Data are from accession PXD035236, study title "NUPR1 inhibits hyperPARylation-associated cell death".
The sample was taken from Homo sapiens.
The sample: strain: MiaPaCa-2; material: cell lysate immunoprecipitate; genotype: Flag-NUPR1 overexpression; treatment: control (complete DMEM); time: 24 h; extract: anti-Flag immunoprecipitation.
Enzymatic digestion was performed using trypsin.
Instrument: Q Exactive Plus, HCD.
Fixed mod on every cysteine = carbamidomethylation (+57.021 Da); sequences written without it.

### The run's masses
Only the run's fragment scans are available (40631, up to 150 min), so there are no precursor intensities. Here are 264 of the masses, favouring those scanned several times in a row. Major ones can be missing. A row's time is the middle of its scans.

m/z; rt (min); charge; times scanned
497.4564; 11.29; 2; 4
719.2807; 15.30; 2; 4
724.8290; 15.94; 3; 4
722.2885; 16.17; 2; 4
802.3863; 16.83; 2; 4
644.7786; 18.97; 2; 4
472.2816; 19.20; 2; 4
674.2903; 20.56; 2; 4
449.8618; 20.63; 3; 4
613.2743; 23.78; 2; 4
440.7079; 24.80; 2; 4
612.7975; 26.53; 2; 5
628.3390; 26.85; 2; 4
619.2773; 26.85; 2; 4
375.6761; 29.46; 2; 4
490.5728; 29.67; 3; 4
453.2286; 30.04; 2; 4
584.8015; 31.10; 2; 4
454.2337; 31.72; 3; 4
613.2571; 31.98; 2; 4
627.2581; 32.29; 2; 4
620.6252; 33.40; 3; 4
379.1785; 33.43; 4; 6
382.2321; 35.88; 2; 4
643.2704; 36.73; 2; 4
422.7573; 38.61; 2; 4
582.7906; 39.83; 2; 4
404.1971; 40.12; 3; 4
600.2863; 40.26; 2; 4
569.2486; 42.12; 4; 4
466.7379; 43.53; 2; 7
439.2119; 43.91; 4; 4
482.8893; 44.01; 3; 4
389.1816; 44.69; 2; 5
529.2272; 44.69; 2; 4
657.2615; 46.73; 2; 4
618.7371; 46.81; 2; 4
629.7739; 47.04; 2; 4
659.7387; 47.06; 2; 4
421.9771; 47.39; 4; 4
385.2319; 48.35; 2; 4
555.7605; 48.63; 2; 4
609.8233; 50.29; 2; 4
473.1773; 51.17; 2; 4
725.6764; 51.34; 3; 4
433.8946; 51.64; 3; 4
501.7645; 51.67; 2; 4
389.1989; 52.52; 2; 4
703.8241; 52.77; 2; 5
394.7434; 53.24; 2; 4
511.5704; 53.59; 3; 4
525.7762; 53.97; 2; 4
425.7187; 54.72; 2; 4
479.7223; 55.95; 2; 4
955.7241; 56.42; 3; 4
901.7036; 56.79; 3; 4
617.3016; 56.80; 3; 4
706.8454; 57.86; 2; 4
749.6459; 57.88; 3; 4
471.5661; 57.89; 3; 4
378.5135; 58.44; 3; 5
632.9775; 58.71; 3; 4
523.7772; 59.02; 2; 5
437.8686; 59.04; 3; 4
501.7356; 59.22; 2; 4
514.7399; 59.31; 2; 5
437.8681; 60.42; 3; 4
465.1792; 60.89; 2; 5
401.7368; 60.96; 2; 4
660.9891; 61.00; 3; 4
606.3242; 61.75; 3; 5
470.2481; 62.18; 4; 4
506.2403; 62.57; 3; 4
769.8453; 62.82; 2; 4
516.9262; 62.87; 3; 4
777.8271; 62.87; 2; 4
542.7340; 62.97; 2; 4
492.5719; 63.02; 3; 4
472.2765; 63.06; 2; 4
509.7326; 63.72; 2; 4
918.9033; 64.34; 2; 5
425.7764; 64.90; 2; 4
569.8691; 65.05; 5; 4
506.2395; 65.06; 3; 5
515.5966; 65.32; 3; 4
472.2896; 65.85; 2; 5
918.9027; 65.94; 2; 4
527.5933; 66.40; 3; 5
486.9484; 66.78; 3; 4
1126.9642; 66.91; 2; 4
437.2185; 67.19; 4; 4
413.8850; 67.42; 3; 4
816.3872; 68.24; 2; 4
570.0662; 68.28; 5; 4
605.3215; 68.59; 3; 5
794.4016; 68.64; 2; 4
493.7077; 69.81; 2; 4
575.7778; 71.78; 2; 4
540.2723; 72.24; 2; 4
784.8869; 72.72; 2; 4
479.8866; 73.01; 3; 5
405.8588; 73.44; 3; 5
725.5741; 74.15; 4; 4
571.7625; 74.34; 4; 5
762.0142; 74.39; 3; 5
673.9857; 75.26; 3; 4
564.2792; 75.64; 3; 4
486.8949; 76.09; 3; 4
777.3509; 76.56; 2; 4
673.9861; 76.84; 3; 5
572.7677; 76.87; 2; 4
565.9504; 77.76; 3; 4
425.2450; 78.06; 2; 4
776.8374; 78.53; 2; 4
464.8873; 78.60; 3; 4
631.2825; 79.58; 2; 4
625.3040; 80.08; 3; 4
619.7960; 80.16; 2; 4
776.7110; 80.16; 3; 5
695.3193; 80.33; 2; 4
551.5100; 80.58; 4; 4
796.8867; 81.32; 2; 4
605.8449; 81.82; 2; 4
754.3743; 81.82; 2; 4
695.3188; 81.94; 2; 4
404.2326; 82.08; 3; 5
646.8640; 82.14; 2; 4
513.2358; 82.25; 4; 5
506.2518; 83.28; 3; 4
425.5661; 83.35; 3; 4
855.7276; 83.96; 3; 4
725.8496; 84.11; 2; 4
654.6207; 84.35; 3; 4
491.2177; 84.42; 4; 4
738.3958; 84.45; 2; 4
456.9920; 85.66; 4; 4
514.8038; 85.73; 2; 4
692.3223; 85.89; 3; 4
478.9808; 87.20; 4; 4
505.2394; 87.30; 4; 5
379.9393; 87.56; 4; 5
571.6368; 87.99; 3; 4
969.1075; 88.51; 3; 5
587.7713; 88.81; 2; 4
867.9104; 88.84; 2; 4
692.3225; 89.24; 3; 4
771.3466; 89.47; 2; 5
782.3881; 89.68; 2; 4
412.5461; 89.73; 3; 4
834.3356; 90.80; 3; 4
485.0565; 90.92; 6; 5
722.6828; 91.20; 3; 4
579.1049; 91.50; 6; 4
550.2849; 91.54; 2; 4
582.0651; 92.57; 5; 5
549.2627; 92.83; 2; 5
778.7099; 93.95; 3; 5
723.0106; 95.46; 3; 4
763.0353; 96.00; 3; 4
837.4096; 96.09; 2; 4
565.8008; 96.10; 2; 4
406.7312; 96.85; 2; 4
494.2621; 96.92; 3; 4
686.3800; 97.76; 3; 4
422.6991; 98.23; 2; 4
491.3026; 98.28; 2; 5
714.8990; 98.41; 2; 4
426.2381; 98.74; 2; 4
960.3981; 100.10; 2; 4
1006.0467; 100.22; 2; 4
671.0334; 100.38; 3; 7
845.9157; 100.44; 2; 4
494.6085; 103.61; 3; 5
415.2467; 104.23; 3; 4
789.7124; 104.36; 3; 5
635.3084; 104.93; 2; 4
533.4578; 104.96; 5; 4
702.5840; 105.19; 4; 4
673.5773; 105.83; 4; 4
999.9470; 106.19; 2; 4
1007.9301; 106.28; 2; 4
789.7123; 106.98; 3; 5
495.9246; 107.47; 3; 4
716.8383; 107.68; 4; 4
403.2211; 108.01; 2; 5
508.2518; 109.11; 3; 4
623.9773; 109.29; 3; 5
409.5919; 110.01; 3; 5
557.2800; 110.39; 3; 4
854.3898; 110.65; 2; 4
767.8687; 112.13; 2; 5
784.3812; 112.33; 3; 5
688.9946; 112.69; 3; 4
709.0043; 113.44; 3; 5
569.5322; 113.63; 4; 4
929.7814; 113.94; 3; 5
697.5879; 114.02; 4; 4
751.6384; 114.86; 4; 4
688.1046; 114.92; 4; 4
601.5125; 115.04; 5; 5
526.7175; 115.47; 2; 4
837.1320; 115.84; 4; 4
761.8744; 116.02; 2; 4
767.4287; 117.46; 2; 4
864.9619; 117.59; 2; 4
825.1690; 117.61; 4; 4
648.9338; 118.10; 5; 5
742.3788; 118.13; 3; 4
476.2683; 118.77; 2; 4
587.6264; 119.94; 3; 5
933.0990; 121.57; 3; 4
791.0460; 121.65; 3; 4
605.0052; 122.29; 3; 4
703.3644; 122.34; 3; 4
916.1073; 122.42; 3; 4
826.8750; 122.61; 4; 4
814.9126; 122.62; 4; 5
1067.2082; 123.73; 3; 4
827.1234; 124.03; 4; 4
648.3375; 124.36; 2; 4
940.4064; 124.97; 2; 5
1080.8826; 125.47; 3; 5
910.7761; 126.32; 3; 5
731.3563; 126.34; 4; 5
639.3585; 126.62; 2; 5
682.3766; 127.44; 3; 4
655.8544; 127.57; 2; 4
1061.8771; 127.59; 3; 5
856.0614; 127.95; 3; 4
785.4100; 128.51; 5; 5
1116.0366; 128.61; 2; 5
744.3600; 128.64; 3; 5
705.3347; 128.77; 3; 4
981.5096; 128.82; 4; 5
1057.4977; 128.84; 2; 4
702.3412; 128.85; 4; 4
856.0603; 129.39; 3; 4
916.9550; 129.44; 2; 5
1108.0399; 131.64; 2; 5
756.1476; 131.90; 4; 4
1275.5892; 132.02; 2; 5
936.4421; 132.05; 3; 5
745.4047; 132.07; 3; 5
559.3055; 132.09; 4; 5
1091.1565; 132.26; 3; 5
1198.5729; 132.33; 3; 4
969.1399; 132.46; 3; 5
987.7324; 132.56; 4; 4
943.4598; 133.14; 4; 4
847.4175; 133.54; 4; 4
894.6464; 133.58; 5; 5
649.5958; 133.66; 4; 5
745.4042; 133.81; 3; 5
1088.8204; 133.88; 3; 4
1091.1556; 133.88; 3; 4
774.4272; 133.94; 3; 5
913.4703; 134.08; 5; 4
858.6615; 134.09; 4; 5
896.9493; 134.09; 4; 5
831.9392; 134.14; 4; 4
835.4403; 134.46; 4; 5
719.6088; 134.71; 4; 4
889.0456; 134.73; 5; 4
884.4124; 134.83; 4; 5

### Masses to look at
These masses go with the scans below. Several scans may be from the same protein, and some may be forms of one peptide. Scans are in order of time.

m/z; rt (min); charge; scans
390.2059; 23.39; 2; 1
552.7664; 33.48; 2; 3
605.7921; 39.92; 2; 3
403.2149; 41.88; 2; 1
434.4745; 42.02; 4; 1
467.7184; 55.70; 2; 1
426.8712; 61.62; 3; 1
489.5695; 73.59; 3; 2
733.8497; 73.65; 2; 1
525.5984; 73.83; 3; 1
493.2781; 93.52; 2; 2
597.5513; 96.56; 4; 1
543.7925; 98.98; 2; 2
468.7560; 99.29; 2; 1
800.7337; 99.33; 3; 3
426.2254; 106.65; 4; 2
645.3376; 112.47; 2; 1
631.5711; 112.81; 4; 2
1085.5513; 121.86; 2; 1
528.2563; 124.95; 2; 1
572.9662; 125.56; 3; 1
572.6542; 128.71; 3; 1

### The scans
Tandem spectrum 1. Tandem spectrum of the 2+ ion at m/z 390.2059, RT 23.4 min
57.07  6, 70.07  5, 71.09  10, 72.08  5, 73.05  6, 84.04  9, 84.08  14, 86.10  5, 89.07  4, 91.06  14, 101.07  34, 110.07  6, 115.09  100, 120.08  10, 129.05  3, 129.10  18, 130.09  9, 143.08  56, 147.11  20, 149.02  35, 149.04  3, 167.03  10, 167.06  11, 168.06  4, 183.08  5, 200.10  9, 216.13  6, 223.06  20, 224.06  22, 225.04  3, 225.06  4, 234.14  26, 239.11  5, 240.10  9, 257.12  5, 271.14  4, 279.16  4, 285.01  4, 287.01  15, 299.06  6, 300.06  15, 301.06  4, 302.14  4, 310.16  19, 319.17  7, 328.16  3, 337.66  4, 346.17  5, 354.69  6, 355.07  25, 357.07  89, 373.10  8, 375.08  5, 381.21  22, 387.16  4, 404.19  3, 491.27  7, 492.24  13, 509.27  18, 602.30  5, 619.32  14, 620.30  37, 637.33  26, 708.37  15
Fragment ions: 147.11 y1, 234.14 y2, 381.21 y3, 509.27 y4, 637.33 y5, 319.17 y5(2+), 708.37 y6, 354.69 y6(2+), 143.08 b2, 271.14 b3, 129.10 y1-H2O, 130.09 y1-NH3, 216.13 y2-H2O, 491.27 y4-H2O, 492.24 y4-NH3, 619.32 y5-H2O, 620.30 y5-NH3, 310.16 y5-H2O(2+), 346.17 y6-NH3(2+), 115.09 a2, 200.10 internal AQ, 257.12 internal QQ, 328.16 internal AQQ, 404.19 internal QQF, 84.04 imm Q-NH3, 84.08 imm K-NH3, 101.07 imm Q, 120.08 imm F
Proposed peptide: AAQQFSK
Estimated confidence: confident, 99%
Source protein: Unconventional myosin-XVIIIa (MYO18A, Q92614)

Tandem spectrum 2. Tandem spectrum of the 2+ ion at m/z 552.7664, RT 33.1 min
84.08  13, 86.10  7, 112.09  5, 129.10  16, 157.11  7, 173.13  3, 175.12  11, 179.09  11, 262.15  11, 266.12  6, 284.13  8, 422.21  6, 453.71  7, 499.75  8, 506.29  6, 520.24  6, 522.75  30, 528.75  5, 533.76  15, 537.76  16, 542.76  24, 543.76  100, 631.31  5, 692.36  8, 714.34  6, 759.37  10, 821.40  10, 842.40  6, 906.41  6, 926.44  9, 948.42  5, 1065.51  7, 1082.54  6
Fragment ions: none
Proposed peptide: unknown

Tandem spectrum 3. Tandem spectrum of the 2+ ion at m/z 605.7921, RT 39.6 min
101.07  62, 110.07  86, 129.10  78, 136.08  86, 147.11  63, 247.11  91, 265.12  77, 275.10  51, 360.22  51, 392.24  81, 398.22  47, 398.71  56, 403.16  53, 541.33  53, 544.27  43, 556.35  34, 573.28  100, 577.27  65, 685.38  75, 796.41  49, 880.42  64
Fragment ions: none
Proposed peptide: not identified

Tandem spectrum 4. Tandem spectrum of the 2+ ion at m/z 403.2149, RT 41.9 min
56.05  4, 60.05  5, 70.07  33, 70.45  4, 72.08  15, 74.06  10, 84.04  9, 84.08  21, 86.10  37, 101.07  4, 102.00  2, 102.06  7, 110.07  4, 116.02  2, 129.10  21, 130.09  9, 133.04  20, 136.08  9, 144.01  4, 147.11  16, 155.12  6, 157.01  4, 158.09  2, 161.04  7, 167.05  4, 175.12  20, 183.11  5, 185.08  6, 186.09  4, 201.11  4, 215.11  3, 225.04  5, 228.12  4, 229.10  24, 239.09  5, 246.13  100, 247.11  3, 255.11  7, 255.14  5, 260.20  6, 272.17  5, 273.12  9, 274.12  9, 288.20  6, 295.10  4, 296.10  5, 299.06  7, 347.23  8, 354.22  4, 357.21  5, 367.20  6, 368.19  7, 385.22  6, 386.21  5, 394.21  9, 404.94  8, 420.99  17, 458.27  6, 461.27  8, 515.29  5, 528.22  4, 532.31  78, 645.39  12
Fragment ions: 147.11 y1, 260.20 y2, 347.23 y3, 461.27 y4, 532.31 y5, 645.39 y6, 274.12 b2, 129.10 y1-H2O, 130.09 y1-NH3, 515.29 y5-NH3, 528.22 b5-H2O, 133.04 a1, 246.13 a2, 394.21 p-H2O(2+), 158.09 internal AN-CO, 186.09 internal AN, 255.11 internal ANS-H2O, 273.12 internal ANS, 60.05 imm S, 84.08 imm K-NH3, 86.10 imm L/I
Proposed peptide: CIANSLK
Estimated confidence: confident, 99%
Source protein: Nuclear pore complex protein Nup205 (NUP205, Q92621)

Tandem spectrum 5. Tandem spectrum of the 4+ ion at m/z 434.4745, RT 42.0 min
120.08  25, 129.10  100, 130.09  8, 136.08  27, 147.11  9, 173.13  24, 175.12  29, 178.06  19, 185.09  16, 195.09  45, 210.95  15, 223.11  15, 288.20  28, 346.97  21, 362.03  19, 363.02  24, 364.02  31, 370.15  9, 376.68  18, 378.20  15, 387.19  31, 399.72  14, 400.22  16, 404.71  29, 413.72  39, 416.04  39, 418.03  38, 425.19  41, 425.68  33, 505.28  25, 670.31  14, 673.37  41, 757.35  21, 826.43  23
Fragment ions: none
Proposed peptide: no confident match

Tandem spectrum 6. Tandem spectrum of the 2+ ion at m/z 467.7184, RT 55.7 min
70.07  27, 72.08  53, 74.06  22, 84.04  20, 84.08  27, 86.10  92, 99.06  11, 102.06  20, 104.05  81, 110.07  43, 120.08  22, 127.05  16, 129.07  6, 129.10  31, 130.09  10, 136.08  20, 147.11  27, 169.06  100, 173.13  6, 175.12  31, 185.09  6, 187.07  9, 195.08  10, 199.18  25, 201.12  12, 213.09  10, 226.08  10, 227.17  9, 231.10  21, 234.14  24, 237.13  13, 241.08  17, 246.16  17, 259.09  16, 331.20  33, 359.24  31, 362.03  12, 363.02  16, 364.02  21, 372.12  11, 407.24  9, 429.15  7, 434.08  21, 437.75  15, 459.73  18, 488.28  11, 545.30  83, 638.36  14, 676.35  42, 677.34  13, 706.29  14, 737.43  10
Fragment ions: 175.12 y1, 246.16 y2, 359.24 y3, 488.28 y4, 545.30 y5, 676.35 y6, 259.09 b2, 241.08 b2-H2O, 372.12 b3-H2O, 429.15 b4-H2O, 102.06 a1, 231.10 a2, 84.04 imm E-H2O, 86.10 imm L/I, 104.05 imm M
Proposed peptide: EEMGELAR
Estimated confidence: confident, 99%
Source protein: Unconventional myosin-XVIIIa (MYO18A, Q92614)

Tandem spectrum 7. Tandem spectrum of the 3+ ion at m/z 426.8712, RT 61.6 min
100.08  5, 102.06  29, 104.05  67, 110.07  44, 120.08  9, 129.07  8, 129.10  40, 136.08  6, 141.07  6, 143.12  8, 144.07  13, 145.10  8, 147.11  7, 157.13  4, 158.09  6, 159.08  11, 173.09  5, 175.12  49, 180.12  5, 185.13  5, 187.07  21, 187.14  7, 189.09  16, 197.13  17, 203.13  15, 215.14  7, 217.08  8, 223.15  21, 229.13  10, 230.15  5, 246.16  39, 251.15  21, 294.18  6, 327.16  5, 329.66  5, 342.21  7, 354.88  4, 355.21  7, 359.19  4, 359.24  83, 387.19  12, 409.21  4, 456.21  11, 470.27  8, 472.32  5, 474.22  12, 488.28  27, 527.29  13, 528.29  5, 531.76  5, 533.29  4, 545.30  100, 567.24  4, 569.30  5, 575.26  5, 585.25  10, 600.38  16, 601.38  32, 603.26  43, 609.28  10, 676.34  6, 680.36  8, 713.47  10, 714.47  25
Relative to scan 6, the neutral mass is about 344.17 Da heavier. The peaks in common include scan 6's y1, y2, y3, y4, y5 and y6. Shifted by that mass: scan 6's b2 to 603.26 (b5 here).
Fragment ions: 175.12 y1, 246.16 y2, 359.24 y3, 180.12 y3(2+), 488.28 y4, 545.30 y5, 676.34 y6, 531.76 y9(2+), 217.08 b2, 173.09 b3(2+), 474.22 b4, 603.26 b5, 158.09 y1-NH3, 229.13 y2-NH3, 342.21 y3-NH3, 470.27 y4-H2O, 527.29 y5-H2O, 327.16 b3-H2O, 456.21 b4-H2O, 585.25 b5-H2O, 189.09 a2, 157.13 internal LA-CO, 159.08 internal GE-CO, 185.13 internal LA, 187.07 internal GE, 230.15 internal TK, 387.19 internal KEE, 102.06 imm E, 104.05 imm M
Proposed peptide: DTKEEMGELAR
Estimated confidence: confident, 99%
Source protein: Unconventional myosin-XVIIIa (MYO18A, Q92614)

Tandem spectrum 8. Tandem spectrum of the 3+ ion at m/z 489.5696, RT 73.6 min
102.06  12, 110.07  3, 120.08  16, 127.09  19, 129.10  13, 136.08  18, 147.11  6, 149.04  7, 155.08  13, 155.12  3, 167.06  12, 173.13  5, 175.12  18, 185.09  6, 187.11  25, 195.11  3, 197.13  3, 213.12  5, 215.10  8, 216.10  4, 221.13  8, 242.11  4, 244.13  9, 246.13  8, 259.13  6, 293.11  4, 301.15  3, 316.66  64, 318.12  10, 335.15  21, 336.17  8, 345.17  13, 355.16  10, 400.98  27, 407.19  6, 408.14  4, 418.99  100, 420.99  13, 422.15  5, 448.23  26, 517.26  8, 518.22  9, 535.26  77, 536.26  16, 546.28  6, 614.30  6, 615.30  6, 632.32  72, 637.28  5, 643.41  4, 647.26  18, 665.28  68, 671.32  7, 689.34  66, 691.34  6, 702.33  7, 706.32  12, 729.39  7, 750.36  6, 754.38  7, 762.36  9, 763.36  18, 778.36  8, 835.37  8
Fragment ions: 175.12 y1, 335.15 y2, 448.23 y3, 535.26 y4, 632.32 y5, 316.66 y5(2+), 689.34 y6, 345.17 y6(2+), 244.13 b2, 407.19 b3, 665.28 b5, 778.36 b6, 318.12 y2-NH3, 216.10 y3-NH3(2+), 517.26 y4-H2O, 259.13 y4-H2O(2+), 614.30 y5-H2O, 671.32 y6-H2O, 336.17 y6-H2O(2+), 518.22 b4-H2O, 647.26 b5-H2O, 750.36 a6, 127.09 internal GP-CO, 155.08 internal GP, 185.09 internal PS, 242.11 internal GPS, 293.11 internal YE, 408.14 internal DYE, 422.15 internal YEE, 102.06 imm E, 136.08 imm Y
Proposed peptide: KDYEEIGPSICR
Estimated confidence: confident, 99%
Source protein: Actin-related protein 3 (ACTR3, P61158)

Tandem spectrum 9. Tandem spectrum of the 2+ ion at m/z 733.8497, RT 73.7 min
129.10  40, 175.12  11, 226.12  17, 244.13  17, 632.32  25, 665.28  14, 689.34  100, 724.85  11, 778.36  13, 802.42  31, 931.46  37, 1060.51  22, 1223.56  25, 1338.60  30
The same neutral mass as scan 8, in a different charge state and at about the same time. Shared peaks include that scan's b2, b5, b6, y1, y5 and y6.
Fragment ions: 175.12 y1, 632.32 y5, 689.34 y6, 802.42 y7, 931.46 y8, 1060.51 y9, 1223.56 y10, 1338.60 y11, 244.13 b2, 665.28 b5, 778.36 b6, 226.12 b2-H2O, 724.85 p-H2O(2+)
Proposed peptide: KDYEEIGPSICR
Estimated confidence: confident, 99%
Source protein: Actin-related protein 3 (ACTR3, P61158)

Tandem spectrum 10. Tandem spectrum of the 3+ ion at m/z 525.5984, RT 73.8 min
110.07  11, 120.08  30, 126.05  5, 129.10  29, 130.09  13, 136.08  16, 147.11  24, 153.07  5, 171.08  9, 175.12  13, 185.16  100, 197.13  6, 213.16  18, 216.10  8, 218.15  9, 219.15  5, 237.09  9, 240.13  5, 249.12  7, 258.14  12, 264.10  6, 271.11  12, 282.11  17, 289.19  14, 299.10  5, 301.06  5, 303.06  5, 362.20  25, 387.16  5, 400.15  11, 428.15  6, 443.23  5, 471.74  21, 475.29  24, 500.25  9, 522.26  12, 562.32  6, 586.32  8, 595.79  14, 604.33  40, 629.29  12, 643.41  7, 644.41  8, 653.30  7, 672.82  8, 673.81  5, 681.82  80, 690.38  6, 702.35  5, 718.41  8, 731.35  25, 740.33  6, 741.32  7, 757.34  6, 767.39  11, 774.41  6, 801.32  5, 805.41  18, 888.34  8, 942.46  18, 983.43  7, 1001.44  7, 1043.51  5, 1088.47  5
Fragment ions: 147.11 y1, 362.20 y3, 475.29 y4, 562.32 y5, 690.38 y6, 805.41 y7, 942.46 y8, 471.74 y8(2+), 1043.51 y9, 522.26 y9(2+), 595.79 y10(2+), 653.30 y11(2+), 681.82 y12(2+), 731.35 y13(2+), 213.16 b2, 129.10 y1-H2O, 130.09 y1-NH3, 258.14 y2-NH3, 672.82 y12-H2O(2+), 185.16 a2, 216.10 internal QS, 249.12 internal FT, 110.07 imm H, 120.08 imm F
Proposed peptide: LVGDFTHDQSISQK
Estimated confidence: confident, 99%
Source protein: Nuclear pore complex protein Nup205 (NUP205, Q92621)

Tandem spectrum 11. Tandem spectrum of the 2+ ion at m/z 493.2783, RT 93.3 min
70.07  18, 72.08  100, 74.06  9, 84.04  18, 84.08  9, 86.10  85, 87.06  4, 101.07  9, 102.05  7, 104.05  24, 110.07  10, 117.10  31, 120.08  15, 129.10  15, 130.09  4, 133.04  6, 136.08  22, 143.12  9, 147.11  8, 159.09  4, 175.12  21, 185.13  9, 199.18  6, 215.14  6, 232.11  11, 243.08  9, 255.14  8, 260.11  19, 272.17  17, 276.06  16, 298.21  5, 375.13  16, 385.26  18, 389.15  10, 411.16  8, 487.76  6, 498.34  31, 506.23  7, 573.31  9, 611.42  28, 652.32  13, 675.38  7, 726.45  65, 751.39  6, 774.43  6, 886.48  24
Fragment ions: 175.12 y1, 272.17 y2, 385.26 y3, 498.34 y4, 611.42 y5, 726.45 y6, 886.48 y7, 260.11 b2, 375.13 b3, 255.14 y2-NH3, 232.11 a2, 276.06 internal CD, 389.15 internal CDI, 70.07 imm P, 72.08 imm V, 86.10 imm L/I, 133.04 imm C(cam)
Proposed peptide: VCDIILPR
Estimated confidence: confident, 99%
Source protein: Pre-mRNA-splicing factor 38A (PRPF38A, Q8NAV1)

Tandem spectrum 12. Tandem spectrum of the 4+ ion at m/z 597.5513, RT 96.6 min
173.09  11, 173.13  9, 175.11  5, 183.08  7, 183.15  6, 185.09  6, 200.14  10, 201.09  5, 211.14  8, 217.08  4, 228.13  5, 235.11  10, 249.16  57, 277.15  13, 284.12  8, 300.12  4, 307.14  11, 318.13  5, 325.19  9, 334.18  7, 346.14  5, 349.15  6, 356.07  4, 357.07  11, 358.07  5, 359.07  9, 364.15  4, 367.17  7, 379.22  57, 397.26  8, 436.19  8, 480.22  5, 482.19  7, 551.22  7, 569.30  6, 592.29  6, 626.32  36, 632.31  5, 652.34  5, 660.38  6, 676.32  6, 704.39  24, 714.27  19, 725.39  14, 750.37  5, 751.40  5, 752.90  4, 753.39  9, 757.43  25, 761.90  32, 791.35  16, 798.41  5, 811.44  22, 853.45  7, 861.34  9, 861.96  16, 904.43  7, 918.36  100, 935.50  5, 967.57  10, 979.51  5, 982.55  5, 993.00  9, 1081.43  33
Fragment ions: 397.26 y3, 569.30 y5, 626.32 y6, 725.39 y7, 853.45 y8, 704.39 y13(2+), 761.90 y14(2+), 811.44 y15(2+), 861.96 y16(2+), 935.50 y17(2+), 993.00 y18(2+), 753.39 y21(3+), 201.09 b2, 752.90 y14-H2O(2+), 183.08 b2-H2O, 284.12 b3-H2O, 173.09 a2, 300.12 internal TTD-H2O, 318.13 internal TTD, 346.14 internal TDF-H2O, 364.15 internal TDF
Proposed peptide: EATTDFTVDSRPLTQVGGDHIK
Estimated confidence: confident, 99%
Source protein: Filamin-B (FLNB, O75369)
Further peaks fit a co-eluting peptide: IYGFYDECK, charge 2, m/z 597.76; its peaks: 277.15 b2, 307.14 y2, 334.18 b3, 436.19 y3, 714.27 y5, 861.34 y6, 918.36 y7, 1081.43 y8

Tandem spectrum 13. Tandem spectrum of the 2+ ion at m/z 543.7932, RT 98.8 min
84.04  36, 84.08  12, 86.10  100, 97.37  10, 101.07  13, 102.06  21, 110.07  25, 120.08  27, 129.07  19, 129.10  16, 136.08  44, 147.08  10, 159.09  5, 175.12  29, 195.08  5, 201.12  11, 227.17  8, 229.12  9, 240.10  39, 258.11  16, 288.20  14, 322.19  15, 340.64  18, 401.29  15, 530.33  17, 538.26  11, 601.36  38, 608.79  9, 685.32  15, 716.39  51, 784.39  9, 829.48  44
Fragment ions: 175.12 y1, 288.20 y2, 401.29 y3, 530.33 y4, 601.36 y5, 716.39 y6, 829.48 y7, 258.11 b2, 240.10 b2-H2O, 102.06 a1, 201.12 internal LD-CO, 227.17 internal LL, 229.12 internal LD, 84.04 imm E-H2O, 86.10 imm L/I, 101.07 imm Q
Proposed peptide: EQLDAELLR
Estimated confidence: confident, 99%
Source protein: DNA-directed RNA polymerase I subunit RPA43 (POLR1F, Q3B726)

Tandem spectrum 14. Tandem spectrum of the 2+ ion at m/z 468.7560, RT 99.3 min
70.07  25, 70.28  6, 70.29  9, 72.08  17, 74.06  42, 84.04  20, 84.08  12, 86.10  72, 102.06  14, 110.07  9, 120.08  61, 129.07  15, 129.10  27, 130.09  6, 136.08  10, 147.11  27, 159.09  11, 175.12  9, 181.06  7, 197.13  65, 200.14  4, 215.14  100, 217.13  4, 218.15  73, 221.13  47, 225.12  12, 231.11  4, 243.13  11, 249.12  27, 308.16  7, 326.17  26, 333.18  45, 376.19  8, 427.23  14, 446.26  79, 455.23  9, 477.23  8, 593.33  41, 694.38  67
Fragment ions: 147.11 y1, 218.15 y2, 333.18 y3, 446.26 y4, 593.33 y5, 694.38 y6, 243.13 b2, 129.10 y1-H2O, 130.09 y1-NH3, 200.14 y2-H2O, 225.12 b2-H2O, 326.17 b3-H2O, 102.06 a1, 215.14 a2, 221.13 internal TF-CO, 231.11 internal TF-H2O, 249.12 internal TF, 376.19 internal FLD, 477.23 internal TFLD, 74.06 imm T, 84.04 imm E-H2O, 84.08 imm K-NH3, 86.10 imm L/I, 120.08 imm F
Proposed peptide: EITFLDAK
Estimated confidence: confident, 99%
Source protein: Inverted formin-2 (INF2, Q27J81)

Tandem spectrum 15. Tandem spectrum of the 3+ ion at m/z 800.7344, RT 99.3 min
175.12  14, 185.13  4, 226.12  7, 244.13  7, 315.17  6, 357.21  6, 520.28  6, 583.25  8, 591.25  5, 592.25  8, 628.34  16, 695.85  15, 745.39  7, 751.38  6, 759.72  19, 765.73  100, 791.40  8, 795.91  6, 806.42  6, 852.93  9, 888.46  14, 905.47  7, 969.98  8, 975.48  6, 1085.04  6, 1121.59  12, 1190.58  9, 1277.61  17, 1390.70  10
Fragment ions: 175.12 y1, 905.47 y7, 1277.61 y10, 1390.70 y11, 695.85 y11(2+), 1121.59 b9, 888.46 y7-NH3
Proposed peptide: ILPRM[Oxidation]HEDINEEWISDKTR via the M+2 peak
Estimated confidence: possible, 55%
Also possible: none of these (possible, 45%)
Source protein: NADH-ubiquinone oxidoreductase 75 kDa subunit, mitochondrial (NDUFS1, P28331), if the peptide is right

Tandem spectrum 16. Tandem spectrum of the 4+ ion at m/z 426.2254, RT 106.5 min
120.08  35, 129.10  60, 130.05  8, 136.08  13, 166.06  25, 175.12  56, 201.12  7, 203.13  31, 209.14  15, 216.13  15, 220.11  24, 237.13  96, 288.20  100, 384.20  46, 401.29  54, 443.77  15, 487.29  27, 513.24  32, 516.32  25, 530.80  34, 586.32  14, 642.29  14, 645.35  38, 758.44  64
Fragment ions: 175.12 y1, 288.20 y2, 401.29 y3, 516.32 y4, 645.35 y5, 758.44 y6, 443.77 y7(2+), 487.29 y8(2+), 530.80 y9(2+), 237.13 b2, 384.20 b3, 513.24 b4, 642.29 b5, 586.32 y10-H2O(2+), 209.14 a2, 216.13 internal SK, 120.08 imm F
Proposed peptide: VHFEESSKLEDLLR
Estimated confidence: confident, 99%
Source protein: X-ray repair cross-complementing protein 6 (XRCC6, P12956)

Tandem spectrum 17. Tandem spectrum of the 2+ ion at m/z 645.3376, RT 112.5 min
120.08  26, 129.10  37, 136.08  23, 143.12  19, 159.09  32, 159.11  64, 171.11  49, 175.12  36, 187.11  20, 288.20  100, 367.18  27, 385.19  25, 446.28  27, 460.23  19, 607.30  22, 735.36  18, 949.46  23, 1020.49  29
Fragment ions: 175.12 y1, 460.23 y4, 607.30 y5, 735.36 y6, 949.46 y8, 1020.49 y9, 171.11 b2, 143.12 a2, 120.08 imm F
Proposed peptide: VAVADVQFGPMR
Estimated confidence: confident, 99%
Source protein: High affinity cAMP-specific and IBMX-insensitive 3',5'-cyclic phosphodiesterase 8A (PDE8A, O60658)

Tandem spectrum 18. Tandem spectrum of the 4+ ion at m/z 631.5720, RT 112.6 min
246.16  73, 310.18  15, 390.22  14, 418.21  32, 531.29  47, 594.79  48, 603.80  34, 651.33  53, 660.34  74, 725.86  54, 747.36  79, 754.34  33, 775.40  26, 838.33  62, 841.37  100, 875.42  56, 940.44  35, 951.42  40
Fragment ions: 246.16 y2, 418.21 y4, 531.29 y5, 660.34 y6, 747.36 y7, 875.42 y8, 651.33 b6, 603.80 b12(2+), 725.86 b14(2+), 775.40 b15(2+), 594.79 b12-H2O(2+)
Proposed peptide: KN[Deamidated]GNHVANSPVSIMVVQSEIGDAR
Estimated confidence: likely, 65%
Also possible: KNGN[Deamidated]HVANSPVSIMVVQSEIGDAR (unlikely, 10%); KNGNHVAN[Deamidated]SPVSIMVVQSEIGDAR (unlikely, 5%); none of these (unlikely, 20%)
Same sequence; the site is what is uncertain.
Source protein: Filamin-B (FLNB, O75369)

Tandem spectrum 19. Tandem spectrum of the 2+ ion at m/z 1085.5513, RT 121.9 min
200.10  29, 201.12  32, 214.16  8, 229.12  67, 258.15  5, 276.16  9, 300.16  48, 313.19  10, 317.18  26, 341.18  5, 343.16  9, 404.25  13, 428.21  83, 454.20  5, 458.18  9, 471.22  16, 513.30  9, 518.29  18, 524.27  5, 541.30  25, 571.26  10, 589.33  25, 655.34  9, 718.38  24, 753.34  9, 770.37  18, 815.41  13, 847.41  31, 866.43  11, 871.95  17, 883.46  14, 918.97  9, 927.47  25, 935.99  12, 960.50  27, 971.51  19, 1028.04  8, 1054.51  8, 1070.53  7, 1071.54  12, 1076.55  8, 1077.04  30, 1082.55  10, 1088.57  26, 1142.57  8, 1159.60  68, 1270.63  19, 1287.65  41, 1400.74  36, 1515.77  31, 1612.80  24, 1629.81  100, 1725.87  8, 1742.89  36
Fragment ions: 276.16 y2, 404.25 y3, 518.29 y4, 589.33 y5, 718.38 y6, 847.41 y7, 960.50 y8, 1088.57 y9, 1159.60 y10, 1287.65 y11, 1400.74 y12, 1515.77 y13, 1629.81 y14, 815.41 y14(2+), 1742.89 y15, 871.95 y15(2+), 935.99 y16(2+), 1028.04 y18(2+), 229.12 b2, 300.16 b3, 428.21 b4, 541.30 b5, 655.34 b6, 770.37 b7, 883.46 b8, 1082.55 b10, 258.15 y2-H2O, 1071.54 y9-NH3, 1142.57 y10-NH3, 1270.63 y11-NH3, 1725.87 y15-NH3, 927.47 y16-NH3(2+), 524.27 b5-NH3, 753.34 b7-NH3, 866.43 b8-NH3, 201.12 a2, 513.30 a5, 1076.55 p-H2O(2+), 1077.04 p-NH3(2+), 200.10 internal AQ, 313.19 internal LAQ, 343.16 internal IND, 471.22 internal QIND
Proposed peptide: DLAQINDLQAQLEEANKEK
Estimated confidence: confident, 99%
Source protein: Unconventional myosin-XVIIIa (MYO18A, Q92614)

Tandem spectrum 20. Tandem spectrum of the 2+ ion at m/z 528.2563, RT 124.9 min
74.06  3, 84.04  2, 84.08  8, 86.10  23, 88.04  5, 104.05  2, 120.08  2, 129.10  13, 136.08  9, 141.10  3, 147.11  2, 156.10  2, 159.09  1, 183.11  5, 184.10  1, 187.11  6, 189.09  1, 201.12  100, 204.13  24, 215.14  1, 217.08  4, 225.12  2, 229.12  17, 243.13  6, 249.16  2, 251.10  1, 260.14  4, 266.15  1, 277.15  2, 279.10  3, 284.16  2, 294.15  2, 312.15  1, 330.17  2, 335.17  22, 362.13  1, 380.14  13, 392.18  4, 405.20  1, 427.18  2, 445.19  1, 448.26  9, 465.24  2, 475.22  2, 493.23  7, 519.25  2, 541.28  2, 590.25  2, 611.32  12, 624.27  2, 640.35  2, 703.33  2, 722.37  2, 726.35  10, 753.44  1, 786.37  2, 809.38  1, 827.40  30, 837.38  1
Fragment ions: 147.11 y1, 827.40 y6, 229.12 b2, 129.10 y1-H2O, 809.38 y6-H2O, 405.20 y6-H2O(2+), 88.04 a1, 201.12 a2, 330.17 a3, 519.25 p-H2O(2+), 215.14 internal LE-CO, 225.12 internal LE-H2O, 243.13 internal LE, 249.16 internal LY-CO, 277.15 internal LY, 84.04 imm E-H2O, 84.08 imm K-NH3, 86.10 imm L/I, 104.05 imm M, 136.08 imm Y
Proposed peptide: DLEQM[Oxidation]LYK
Estimated confidence: possible, 60%
Also possible: none of these (possible, 40%)
Source protein: Coiled-coil domain-containing protein 77 (CCDC77, Q9BR77), if the peptide is right

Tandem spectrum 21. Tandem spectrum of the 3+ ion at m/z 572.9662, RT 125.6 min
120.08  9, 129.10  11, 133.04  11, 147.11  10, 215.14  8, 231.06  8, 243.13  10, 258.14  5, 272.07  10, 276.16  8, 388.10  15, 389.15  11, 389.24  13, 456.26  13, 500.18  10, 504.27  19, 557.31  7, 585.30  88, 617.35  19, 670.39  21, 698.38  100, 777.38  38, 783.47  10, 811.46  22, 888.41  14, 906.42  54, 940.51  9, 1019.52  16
Fragment ions: 147.11 y1, 276.16 y2, 389.24 y3, 504.27 y4, 617.35 y5, 777.38 y6, 906.42 y7, 1019.52 y8, 456.26 b4, 585.30 b5, 698.38 b6, 811.46 b7, 940.51 b8, 129.10 y1-H2O, 258.14 y2-H2O, 888.41 y7-H2O, 670.39 a6, 783.47 a7, 215.14 internal EL-CO, 243.13 internal EL, 389.15 internal CLD, 133.04 imm C(cam)
Proposed peptide: RAVEELLECLDLEK
Estimated confidence: confident, 99%
Source protein: Unconventional myosin-XVIIIa (MYO18A, Q92614)

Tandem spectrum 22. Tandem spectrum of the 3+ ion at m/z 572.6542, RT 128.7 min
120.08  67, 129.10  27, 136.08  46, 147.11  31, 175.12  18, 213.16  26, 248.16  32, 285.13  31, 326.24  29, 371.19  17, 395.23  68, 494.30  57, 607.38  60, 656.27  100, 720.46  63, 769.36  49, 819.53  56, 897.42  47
Fragment ions: 147.11 y1, 248.16 y2, 395.23 y3, 494.30 y4, 607.38 y5, 720.46 y6, 819.53 y7, 285.13 b2, 656.27 b5, 769.36 b6, 897.42 b7, 129.10 y1-H2O, 213.16 internal VL, 326.24 internal VLL, 120.08 imm F
Proposed peptide: FHQDQLQVLLVFTK
Estimated confidence: confident, 99%
Source protein: High affinity cAMP-specific and IBMX-insensitive 3',5'-cyclic phosphodiesterase 8A (PDE8A, O60658)

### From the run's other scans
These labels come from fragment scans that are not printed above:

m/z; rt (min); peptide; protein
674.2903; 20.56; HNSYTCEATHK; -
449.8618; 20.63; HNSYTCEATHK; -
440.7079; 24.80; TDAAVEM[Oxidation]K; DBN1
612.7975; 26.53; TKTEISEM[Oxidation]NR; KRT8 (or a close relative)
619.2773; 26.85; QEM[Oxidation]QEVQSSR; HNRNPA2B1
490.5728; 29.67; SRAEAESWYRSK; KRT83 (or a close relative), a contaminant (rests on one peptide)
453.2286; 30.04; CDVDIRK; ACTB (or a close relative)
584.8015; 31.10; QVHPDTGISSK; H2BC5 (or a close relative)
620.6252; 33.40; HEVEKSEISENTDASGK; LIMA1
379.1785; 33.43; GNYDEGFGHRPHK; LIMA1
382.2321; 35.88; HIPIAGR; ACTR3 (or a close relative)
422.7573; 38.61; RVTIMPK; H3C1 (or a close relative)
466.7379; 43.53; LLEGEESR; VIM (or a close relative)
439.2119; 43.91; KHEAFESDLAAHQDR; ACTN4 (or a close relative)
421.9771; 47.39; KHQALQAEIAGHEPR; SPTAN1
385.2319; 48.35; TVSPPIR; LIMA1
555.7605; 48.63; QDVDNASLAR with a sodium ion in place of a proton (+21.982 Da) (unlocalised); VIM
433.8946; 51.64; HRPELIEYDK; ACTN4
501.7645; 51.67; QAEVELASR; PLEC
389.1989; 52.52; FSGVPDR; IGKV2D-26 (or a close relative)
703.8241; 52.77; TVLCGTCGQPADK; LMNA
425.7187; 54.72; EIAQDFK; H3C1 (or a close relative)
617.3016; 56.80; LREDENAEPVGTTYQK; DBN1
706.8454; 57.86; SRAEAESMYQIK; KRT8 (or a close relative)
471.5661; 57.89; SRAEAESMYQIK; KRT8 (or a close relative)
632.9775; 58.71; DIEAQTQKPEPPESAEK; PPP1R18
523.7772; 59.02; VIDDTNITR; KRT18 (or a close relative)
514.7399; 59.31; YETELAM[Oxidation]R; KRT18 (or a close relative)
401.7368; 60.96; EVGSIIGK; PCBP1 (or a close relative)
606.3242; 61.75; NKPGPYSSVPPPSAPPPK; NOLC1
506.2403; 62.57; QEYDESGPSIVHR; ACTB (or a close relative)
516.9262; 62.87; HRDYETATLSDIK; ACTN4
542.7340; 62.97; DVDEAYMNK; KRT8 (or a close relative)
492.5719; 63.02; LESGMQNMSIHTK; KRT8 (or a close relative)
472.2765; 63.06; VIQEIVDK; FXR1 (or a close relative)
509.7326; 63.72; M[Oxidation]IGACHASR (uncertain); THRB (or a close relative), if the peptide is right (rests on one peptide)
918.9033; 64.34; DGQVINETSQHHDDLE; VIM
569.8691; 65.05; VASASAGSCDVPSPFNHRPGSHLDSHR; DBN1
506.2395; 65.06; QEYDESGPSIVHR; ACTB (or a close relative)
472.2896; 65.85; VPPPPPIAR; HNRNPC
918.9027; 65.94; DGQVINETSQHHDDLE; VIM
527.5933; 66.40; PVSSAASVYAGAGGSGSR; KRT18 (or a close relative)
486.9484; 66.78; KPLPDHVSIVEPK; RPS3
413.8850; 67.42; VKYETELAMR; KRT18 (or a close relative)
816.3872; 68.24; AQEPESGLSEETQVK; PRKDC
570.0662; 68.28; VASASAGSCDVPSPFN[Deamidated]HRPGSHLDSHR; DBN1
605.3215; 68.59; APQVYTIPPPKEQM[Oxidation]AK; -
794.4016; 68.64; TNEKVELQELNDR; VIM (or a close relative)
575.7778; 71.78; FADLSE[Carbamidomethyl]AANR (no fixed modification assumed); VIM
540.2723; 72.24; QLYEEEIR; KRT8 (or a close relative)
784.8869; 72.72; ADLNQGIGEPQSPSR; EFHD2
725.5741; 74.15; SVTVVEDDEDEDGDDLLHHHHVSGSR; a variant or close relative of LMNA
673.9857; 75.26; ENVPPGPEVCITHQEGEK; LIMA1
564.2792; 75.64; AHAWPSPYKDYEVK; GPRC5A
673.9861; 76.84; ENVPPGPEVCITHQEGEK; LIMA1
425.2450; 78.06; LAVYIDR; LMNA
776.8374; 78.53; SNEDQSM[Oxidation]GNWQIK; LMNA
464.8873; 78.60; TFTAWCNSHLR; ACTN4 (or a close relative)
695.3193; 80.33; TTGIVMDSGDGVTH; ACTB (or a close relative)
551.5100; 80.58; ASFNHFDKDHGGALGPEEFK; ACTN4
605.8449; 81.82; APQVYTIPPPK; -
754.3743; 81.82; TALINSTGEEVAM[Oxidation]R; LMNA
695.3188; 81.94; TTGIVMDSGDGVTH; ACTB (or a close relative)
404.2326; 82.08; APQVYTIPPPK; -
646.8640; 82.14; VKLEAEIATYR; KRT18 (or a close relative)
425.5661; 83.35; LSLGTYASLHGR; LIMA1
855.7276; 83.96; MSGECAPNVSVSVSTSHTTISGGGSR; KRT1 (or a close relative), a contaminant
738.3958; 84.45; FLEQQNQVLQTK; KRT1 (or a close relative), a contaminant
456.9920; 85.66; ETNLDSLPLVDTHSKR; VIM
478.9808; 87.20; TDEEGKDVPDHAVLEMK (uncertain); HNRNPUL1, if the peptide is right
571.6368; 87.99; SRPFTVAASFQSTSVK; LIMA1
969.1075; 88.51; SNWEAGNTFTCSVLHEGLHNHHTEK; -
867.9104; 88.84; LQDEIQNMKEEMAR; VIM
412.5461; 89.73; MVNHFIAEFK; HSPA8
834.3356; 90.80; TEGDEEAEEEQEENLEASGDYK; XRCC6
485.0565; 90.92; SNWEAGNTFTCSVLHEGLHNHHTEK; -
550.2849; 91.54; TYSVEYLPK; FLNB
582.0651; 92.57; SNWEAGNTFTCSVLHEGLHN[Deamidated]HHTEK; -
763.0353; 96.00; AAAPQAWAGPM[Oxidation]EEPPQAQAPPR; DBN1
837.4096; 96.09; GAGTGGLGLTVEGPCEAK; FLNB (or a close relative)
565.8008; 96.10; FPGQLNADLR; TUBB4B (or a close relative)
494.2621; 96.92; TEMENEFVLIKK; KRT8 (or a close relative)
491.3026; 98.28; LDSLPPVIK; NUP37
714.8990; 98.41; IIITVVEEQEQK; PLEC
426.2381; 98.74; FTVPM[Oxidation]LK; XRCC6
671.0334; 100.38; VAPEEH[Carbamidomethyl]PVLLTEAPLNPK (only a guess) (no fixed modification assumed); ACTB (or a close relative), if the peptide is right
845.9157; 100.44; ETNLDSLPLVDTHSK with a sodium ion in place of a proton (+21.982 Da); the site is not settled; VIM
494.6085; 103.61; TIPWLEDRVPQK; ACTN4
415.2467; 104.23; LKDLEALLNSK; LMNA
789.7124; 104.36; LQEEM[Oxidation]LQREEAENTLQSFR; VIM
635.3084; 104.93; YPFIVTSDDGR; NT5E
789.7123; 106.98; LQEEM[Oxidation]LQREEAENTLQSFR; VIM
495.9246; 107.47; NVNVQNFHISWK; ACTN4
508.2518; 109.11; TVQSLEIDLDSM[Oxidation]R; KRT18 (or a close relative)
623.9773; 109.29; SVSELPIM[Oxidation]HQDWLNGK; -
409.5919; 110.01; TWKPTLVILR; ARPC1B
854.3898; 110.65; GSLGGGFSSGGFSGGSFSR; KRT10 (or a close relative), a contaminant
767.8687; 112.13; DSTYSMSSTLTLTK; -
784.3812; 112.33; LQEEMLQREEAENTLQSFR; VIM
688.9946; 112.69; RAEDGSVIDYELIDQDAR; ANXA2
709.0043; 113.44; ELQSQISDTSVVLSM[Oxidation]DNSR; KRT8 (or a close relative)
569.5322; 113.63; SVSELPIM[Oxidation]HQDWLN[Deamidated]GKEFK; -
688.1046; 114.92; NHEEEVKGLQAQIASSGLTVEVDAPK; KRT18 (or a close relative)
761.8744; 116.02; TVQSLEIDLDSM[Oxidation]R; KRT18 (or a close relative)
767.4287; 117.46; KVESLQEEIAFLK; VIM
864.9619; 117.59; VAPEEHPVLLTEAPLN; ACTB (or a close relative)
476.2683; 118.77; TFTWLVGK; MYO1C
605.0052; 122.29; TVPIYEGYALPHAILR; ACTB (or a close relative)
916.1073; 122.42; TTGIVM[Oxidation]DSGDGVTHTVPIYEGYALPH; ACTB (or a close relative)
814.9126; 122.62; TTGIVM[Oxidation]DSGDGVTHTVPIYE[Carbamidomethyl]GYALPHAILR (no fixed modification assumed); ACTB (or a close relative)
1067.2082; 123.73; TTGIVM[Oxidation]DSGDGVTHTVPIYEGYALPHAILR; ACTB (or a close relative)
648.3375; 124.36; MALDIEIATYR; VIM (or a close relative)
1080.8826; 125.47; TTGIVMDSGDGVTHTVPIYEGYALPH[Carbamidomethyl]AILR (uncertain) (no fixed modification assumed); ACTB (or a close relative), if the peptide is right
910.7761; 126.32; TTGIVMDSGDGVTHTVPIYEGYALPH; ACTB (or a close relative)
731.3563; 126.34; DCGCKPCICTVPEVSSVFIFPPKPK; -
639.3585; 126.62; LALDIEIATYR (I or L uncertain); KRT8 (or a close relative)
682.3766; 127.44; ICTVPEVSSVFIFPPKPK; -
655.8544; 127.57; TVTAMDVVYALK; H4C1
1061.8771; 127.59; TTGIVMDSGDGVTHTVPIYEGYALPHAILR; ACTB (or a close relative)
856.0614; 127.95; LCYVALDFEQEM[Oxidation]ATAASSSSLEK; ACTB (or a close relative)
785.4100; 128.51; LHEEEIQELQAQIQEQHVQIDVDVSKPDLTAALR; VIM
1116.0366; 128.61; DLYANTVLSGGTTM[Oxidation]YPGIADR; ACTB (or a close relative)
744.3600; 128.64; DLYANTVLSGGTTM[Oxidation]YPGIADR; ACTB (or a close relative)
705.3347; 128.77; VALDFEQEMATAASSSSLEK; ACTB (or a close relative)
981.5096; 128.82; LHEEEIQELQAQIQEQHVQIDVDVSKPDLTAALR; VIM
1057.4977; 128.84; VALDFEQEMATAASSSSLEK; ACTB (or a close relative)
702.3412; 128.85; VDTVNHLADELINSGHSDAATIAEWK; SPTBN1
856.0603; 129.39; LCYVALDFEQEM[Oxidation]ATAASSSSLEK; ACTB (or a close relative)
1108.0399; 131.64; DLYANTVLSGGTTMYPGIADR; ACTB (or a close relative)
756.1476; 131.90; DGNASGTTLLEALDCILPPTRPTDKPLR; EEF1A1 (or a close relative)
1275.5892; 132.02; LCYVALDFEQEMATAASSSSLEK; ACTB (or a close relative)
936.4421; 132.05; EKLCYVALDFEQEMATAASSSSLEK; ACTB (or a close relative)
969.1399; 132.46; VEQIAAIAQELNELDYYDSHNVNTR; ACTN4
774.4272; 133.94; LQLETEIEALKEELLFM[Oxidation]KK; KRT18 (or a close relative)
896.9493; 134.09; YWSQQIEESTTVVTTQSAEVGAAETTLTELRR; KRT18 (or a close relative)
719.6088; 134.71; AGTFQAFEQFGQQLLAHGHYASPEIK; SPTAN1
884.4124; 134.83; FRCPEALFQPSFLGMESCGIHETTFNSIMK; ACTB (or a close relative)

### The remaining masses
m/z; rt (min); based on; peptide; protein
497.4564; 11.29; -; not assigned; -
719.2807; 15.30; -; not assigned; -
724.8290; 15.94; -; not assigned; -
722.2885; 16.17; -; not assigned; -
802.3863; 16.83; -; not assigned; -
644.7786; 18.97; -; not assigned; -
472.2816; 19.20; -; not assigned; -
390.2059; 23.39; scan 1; AAQQFSK; MYO18A
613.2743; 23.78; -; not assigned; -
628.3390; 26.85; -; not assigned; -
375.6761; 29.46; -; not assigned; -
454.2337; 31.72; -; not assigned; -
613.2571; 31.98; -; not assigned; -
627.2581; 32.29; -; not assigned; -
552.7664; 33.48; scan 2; not assigned; -
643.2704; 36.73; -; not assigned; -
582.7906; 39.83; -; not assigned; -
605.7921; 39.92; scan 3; not assigned; -
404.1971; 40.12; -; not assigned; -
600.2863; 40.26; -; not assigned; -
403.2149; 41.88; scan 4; CIANSLK; NUP205
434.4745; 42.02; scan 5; not assigned; -
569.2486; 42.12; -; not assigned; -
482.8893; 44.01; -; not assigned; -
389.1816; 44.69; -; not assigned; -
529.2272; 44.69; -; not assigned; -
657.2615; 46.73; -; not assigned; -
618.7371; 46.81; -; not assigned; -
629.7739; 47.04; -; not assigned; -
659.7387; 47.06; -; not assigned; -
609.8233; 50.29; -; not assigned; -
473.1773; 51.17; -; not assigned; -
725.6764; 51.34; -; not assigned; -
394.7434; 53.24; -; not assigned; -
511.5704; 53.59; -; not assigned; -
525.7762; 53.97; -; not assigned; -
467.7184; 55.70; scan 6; EEMGELAR; MYO18A
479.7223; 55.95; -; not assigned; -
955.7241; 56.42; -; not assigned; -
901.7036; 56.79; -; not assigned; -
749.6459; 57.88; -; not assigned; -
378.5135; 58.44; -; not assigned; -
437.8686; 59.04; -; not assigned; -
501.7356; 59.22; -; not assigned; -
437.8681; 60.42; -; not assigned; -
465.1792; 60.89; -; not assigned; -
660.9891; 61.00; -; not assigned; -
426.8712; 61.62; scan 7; DTKEEMGELAR; MYO18A
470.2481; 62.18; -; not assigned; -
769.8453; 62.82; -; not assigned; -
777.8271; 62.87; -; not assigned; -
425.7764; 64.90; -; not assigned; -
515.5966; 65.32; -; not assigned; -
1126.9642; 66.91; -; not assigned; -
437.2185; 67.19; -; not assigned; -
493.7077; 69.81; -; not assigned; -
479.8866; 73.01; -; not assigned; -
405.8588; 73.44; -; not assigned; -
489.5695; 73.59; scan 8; KDYEEIGPSICR; ACTR3
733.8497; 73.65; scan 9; KDYEEIGPSICR; ACTR3
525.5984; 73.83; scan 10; LVGDFTHDQSISQK; NUP205
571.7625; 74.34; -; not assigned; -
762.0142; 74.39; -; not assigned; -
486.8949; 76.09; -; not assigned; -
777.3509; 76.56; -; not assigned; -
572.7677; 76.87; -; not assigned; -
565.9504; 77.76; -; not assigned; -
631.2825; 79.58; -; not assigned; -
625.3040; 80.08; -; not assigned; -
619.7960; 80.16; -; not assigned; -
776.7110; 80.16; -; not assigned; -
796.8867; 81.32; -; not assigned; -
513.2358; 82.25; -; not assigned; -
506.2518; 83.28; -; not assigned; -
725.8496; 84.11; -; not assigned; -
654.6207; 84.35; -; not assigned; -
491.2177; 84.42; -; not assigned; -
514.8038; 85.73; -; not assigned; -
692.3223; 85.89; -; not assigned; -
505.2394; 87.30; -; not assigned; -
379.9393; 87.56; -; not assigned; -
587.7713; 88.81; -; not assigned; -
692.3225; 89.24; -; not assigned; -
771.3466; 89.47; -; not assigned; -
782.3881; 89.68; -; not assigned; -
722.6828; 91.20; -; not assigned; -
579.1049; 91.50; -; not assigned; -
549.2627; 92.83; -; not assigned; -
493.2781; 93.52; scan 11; VCDIILPR; PRPF38A
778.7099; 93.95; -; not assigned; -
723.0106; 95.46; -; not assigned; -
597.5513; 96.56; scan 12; EATTDFTVDSRPLTQVGGDHIK; FLNB
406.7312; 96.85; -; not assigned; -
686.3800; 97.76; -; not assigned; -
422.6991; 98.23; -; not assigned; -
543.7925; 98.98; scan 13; EQLDAELLR; POLR1F
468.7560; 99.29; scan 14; EITFLDAK; INF2
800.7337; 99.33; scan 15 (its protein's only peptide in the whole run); ILPRM[Oxidation]HEDINEEWISDKTR via the M+2 peak (uncertain); NDUFS1, if the peptide is right (rests on one peptide)
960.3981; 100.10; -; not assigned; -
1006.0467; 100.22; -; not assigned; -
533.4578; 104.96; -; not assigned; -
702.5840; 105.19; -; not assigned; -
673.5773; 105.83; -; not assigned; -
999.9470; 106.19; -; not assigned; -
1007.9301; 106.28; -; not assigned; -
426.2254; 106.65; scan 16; VHFEESSKLEDLLR; XRCC6
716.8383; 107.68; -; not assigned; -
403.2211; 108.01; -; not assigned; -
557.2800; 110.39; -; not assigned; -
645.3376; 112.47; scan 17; VAVADVQFGPMR; PDE8A
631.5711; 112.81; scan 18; KN[Deamidated]GNHVANSPVSIMVVQSEIGDAR (site uncertain); FLNB
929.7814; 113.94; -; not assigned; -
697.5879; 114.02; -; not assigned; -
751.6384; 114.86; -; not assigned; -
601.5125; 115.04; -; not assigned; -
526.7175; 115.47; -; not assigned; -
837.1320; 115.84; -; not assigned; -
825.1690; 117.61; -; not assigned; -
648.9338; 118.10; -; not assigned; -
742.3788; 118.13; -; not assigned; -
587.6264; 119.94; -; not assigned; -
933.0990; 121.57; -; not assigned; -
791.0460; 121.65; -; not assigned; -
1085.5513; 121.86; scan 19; DLAQINDLQAQLEEANKEK; MYO18A
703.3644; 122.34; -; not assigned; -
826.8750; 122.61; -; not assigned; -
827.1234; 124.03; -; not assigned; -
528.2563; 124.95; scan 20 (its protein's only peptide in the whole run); DLEQM[Oxidation]LYK (uncertain); CCDC77, if the peptide is right (rests on one peptide)
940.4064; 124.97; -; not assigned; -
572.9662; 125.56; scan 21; RAVEELLECLDLEK; MYO18A
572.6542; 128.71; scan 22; FHQDQLQVLLVFTK; PDE8A
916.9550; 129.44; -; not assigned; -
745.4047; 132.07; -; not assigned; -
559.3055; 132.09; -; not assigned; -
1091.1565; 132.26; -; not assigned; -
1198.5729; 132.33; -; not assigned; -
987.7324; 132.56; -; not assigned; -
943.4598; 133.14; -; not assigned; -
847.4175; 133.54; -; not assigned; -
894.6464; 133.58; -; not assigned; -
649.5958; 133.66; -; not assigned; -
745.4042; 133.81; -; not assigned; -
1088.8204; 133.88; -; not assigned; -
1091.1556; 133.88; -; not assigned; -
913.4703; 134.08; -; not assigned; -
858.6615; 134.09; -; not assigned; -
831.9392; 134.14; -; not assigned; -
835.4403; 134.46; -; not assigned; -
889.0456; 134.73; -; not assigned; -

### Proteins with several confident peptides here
- Scans 1, 6, 7, 19 and 21: 5 peptides of Unconventional myosin-XVIIIa (MYO18A, Q92614). These scans cover residues 638-644, 1147-1160, 1772-1790 and 1882-1892 of its 2054 residues.
- Scans 4 and 10: 2 peptides of Nuclear pore complex protein Nup205 (NUP205, Q92621). These scans cover residues 141-147 and 933-946 of its 2012 residues.
- Scans 12 and 18: 2 peptides of Filamin-B (FLNB, O75369). These scans cover residues 1246-1267 and 1980-2003 of its 2602 residues.
- Scans 17 and 22: 2 peptides of High affinity cAMP-specific and IBMX-insensitive 3',5'-cyclic phosphodiesterase 8A (PDE8A, O60658). These scans cover residues 63-88 of its 829 residues.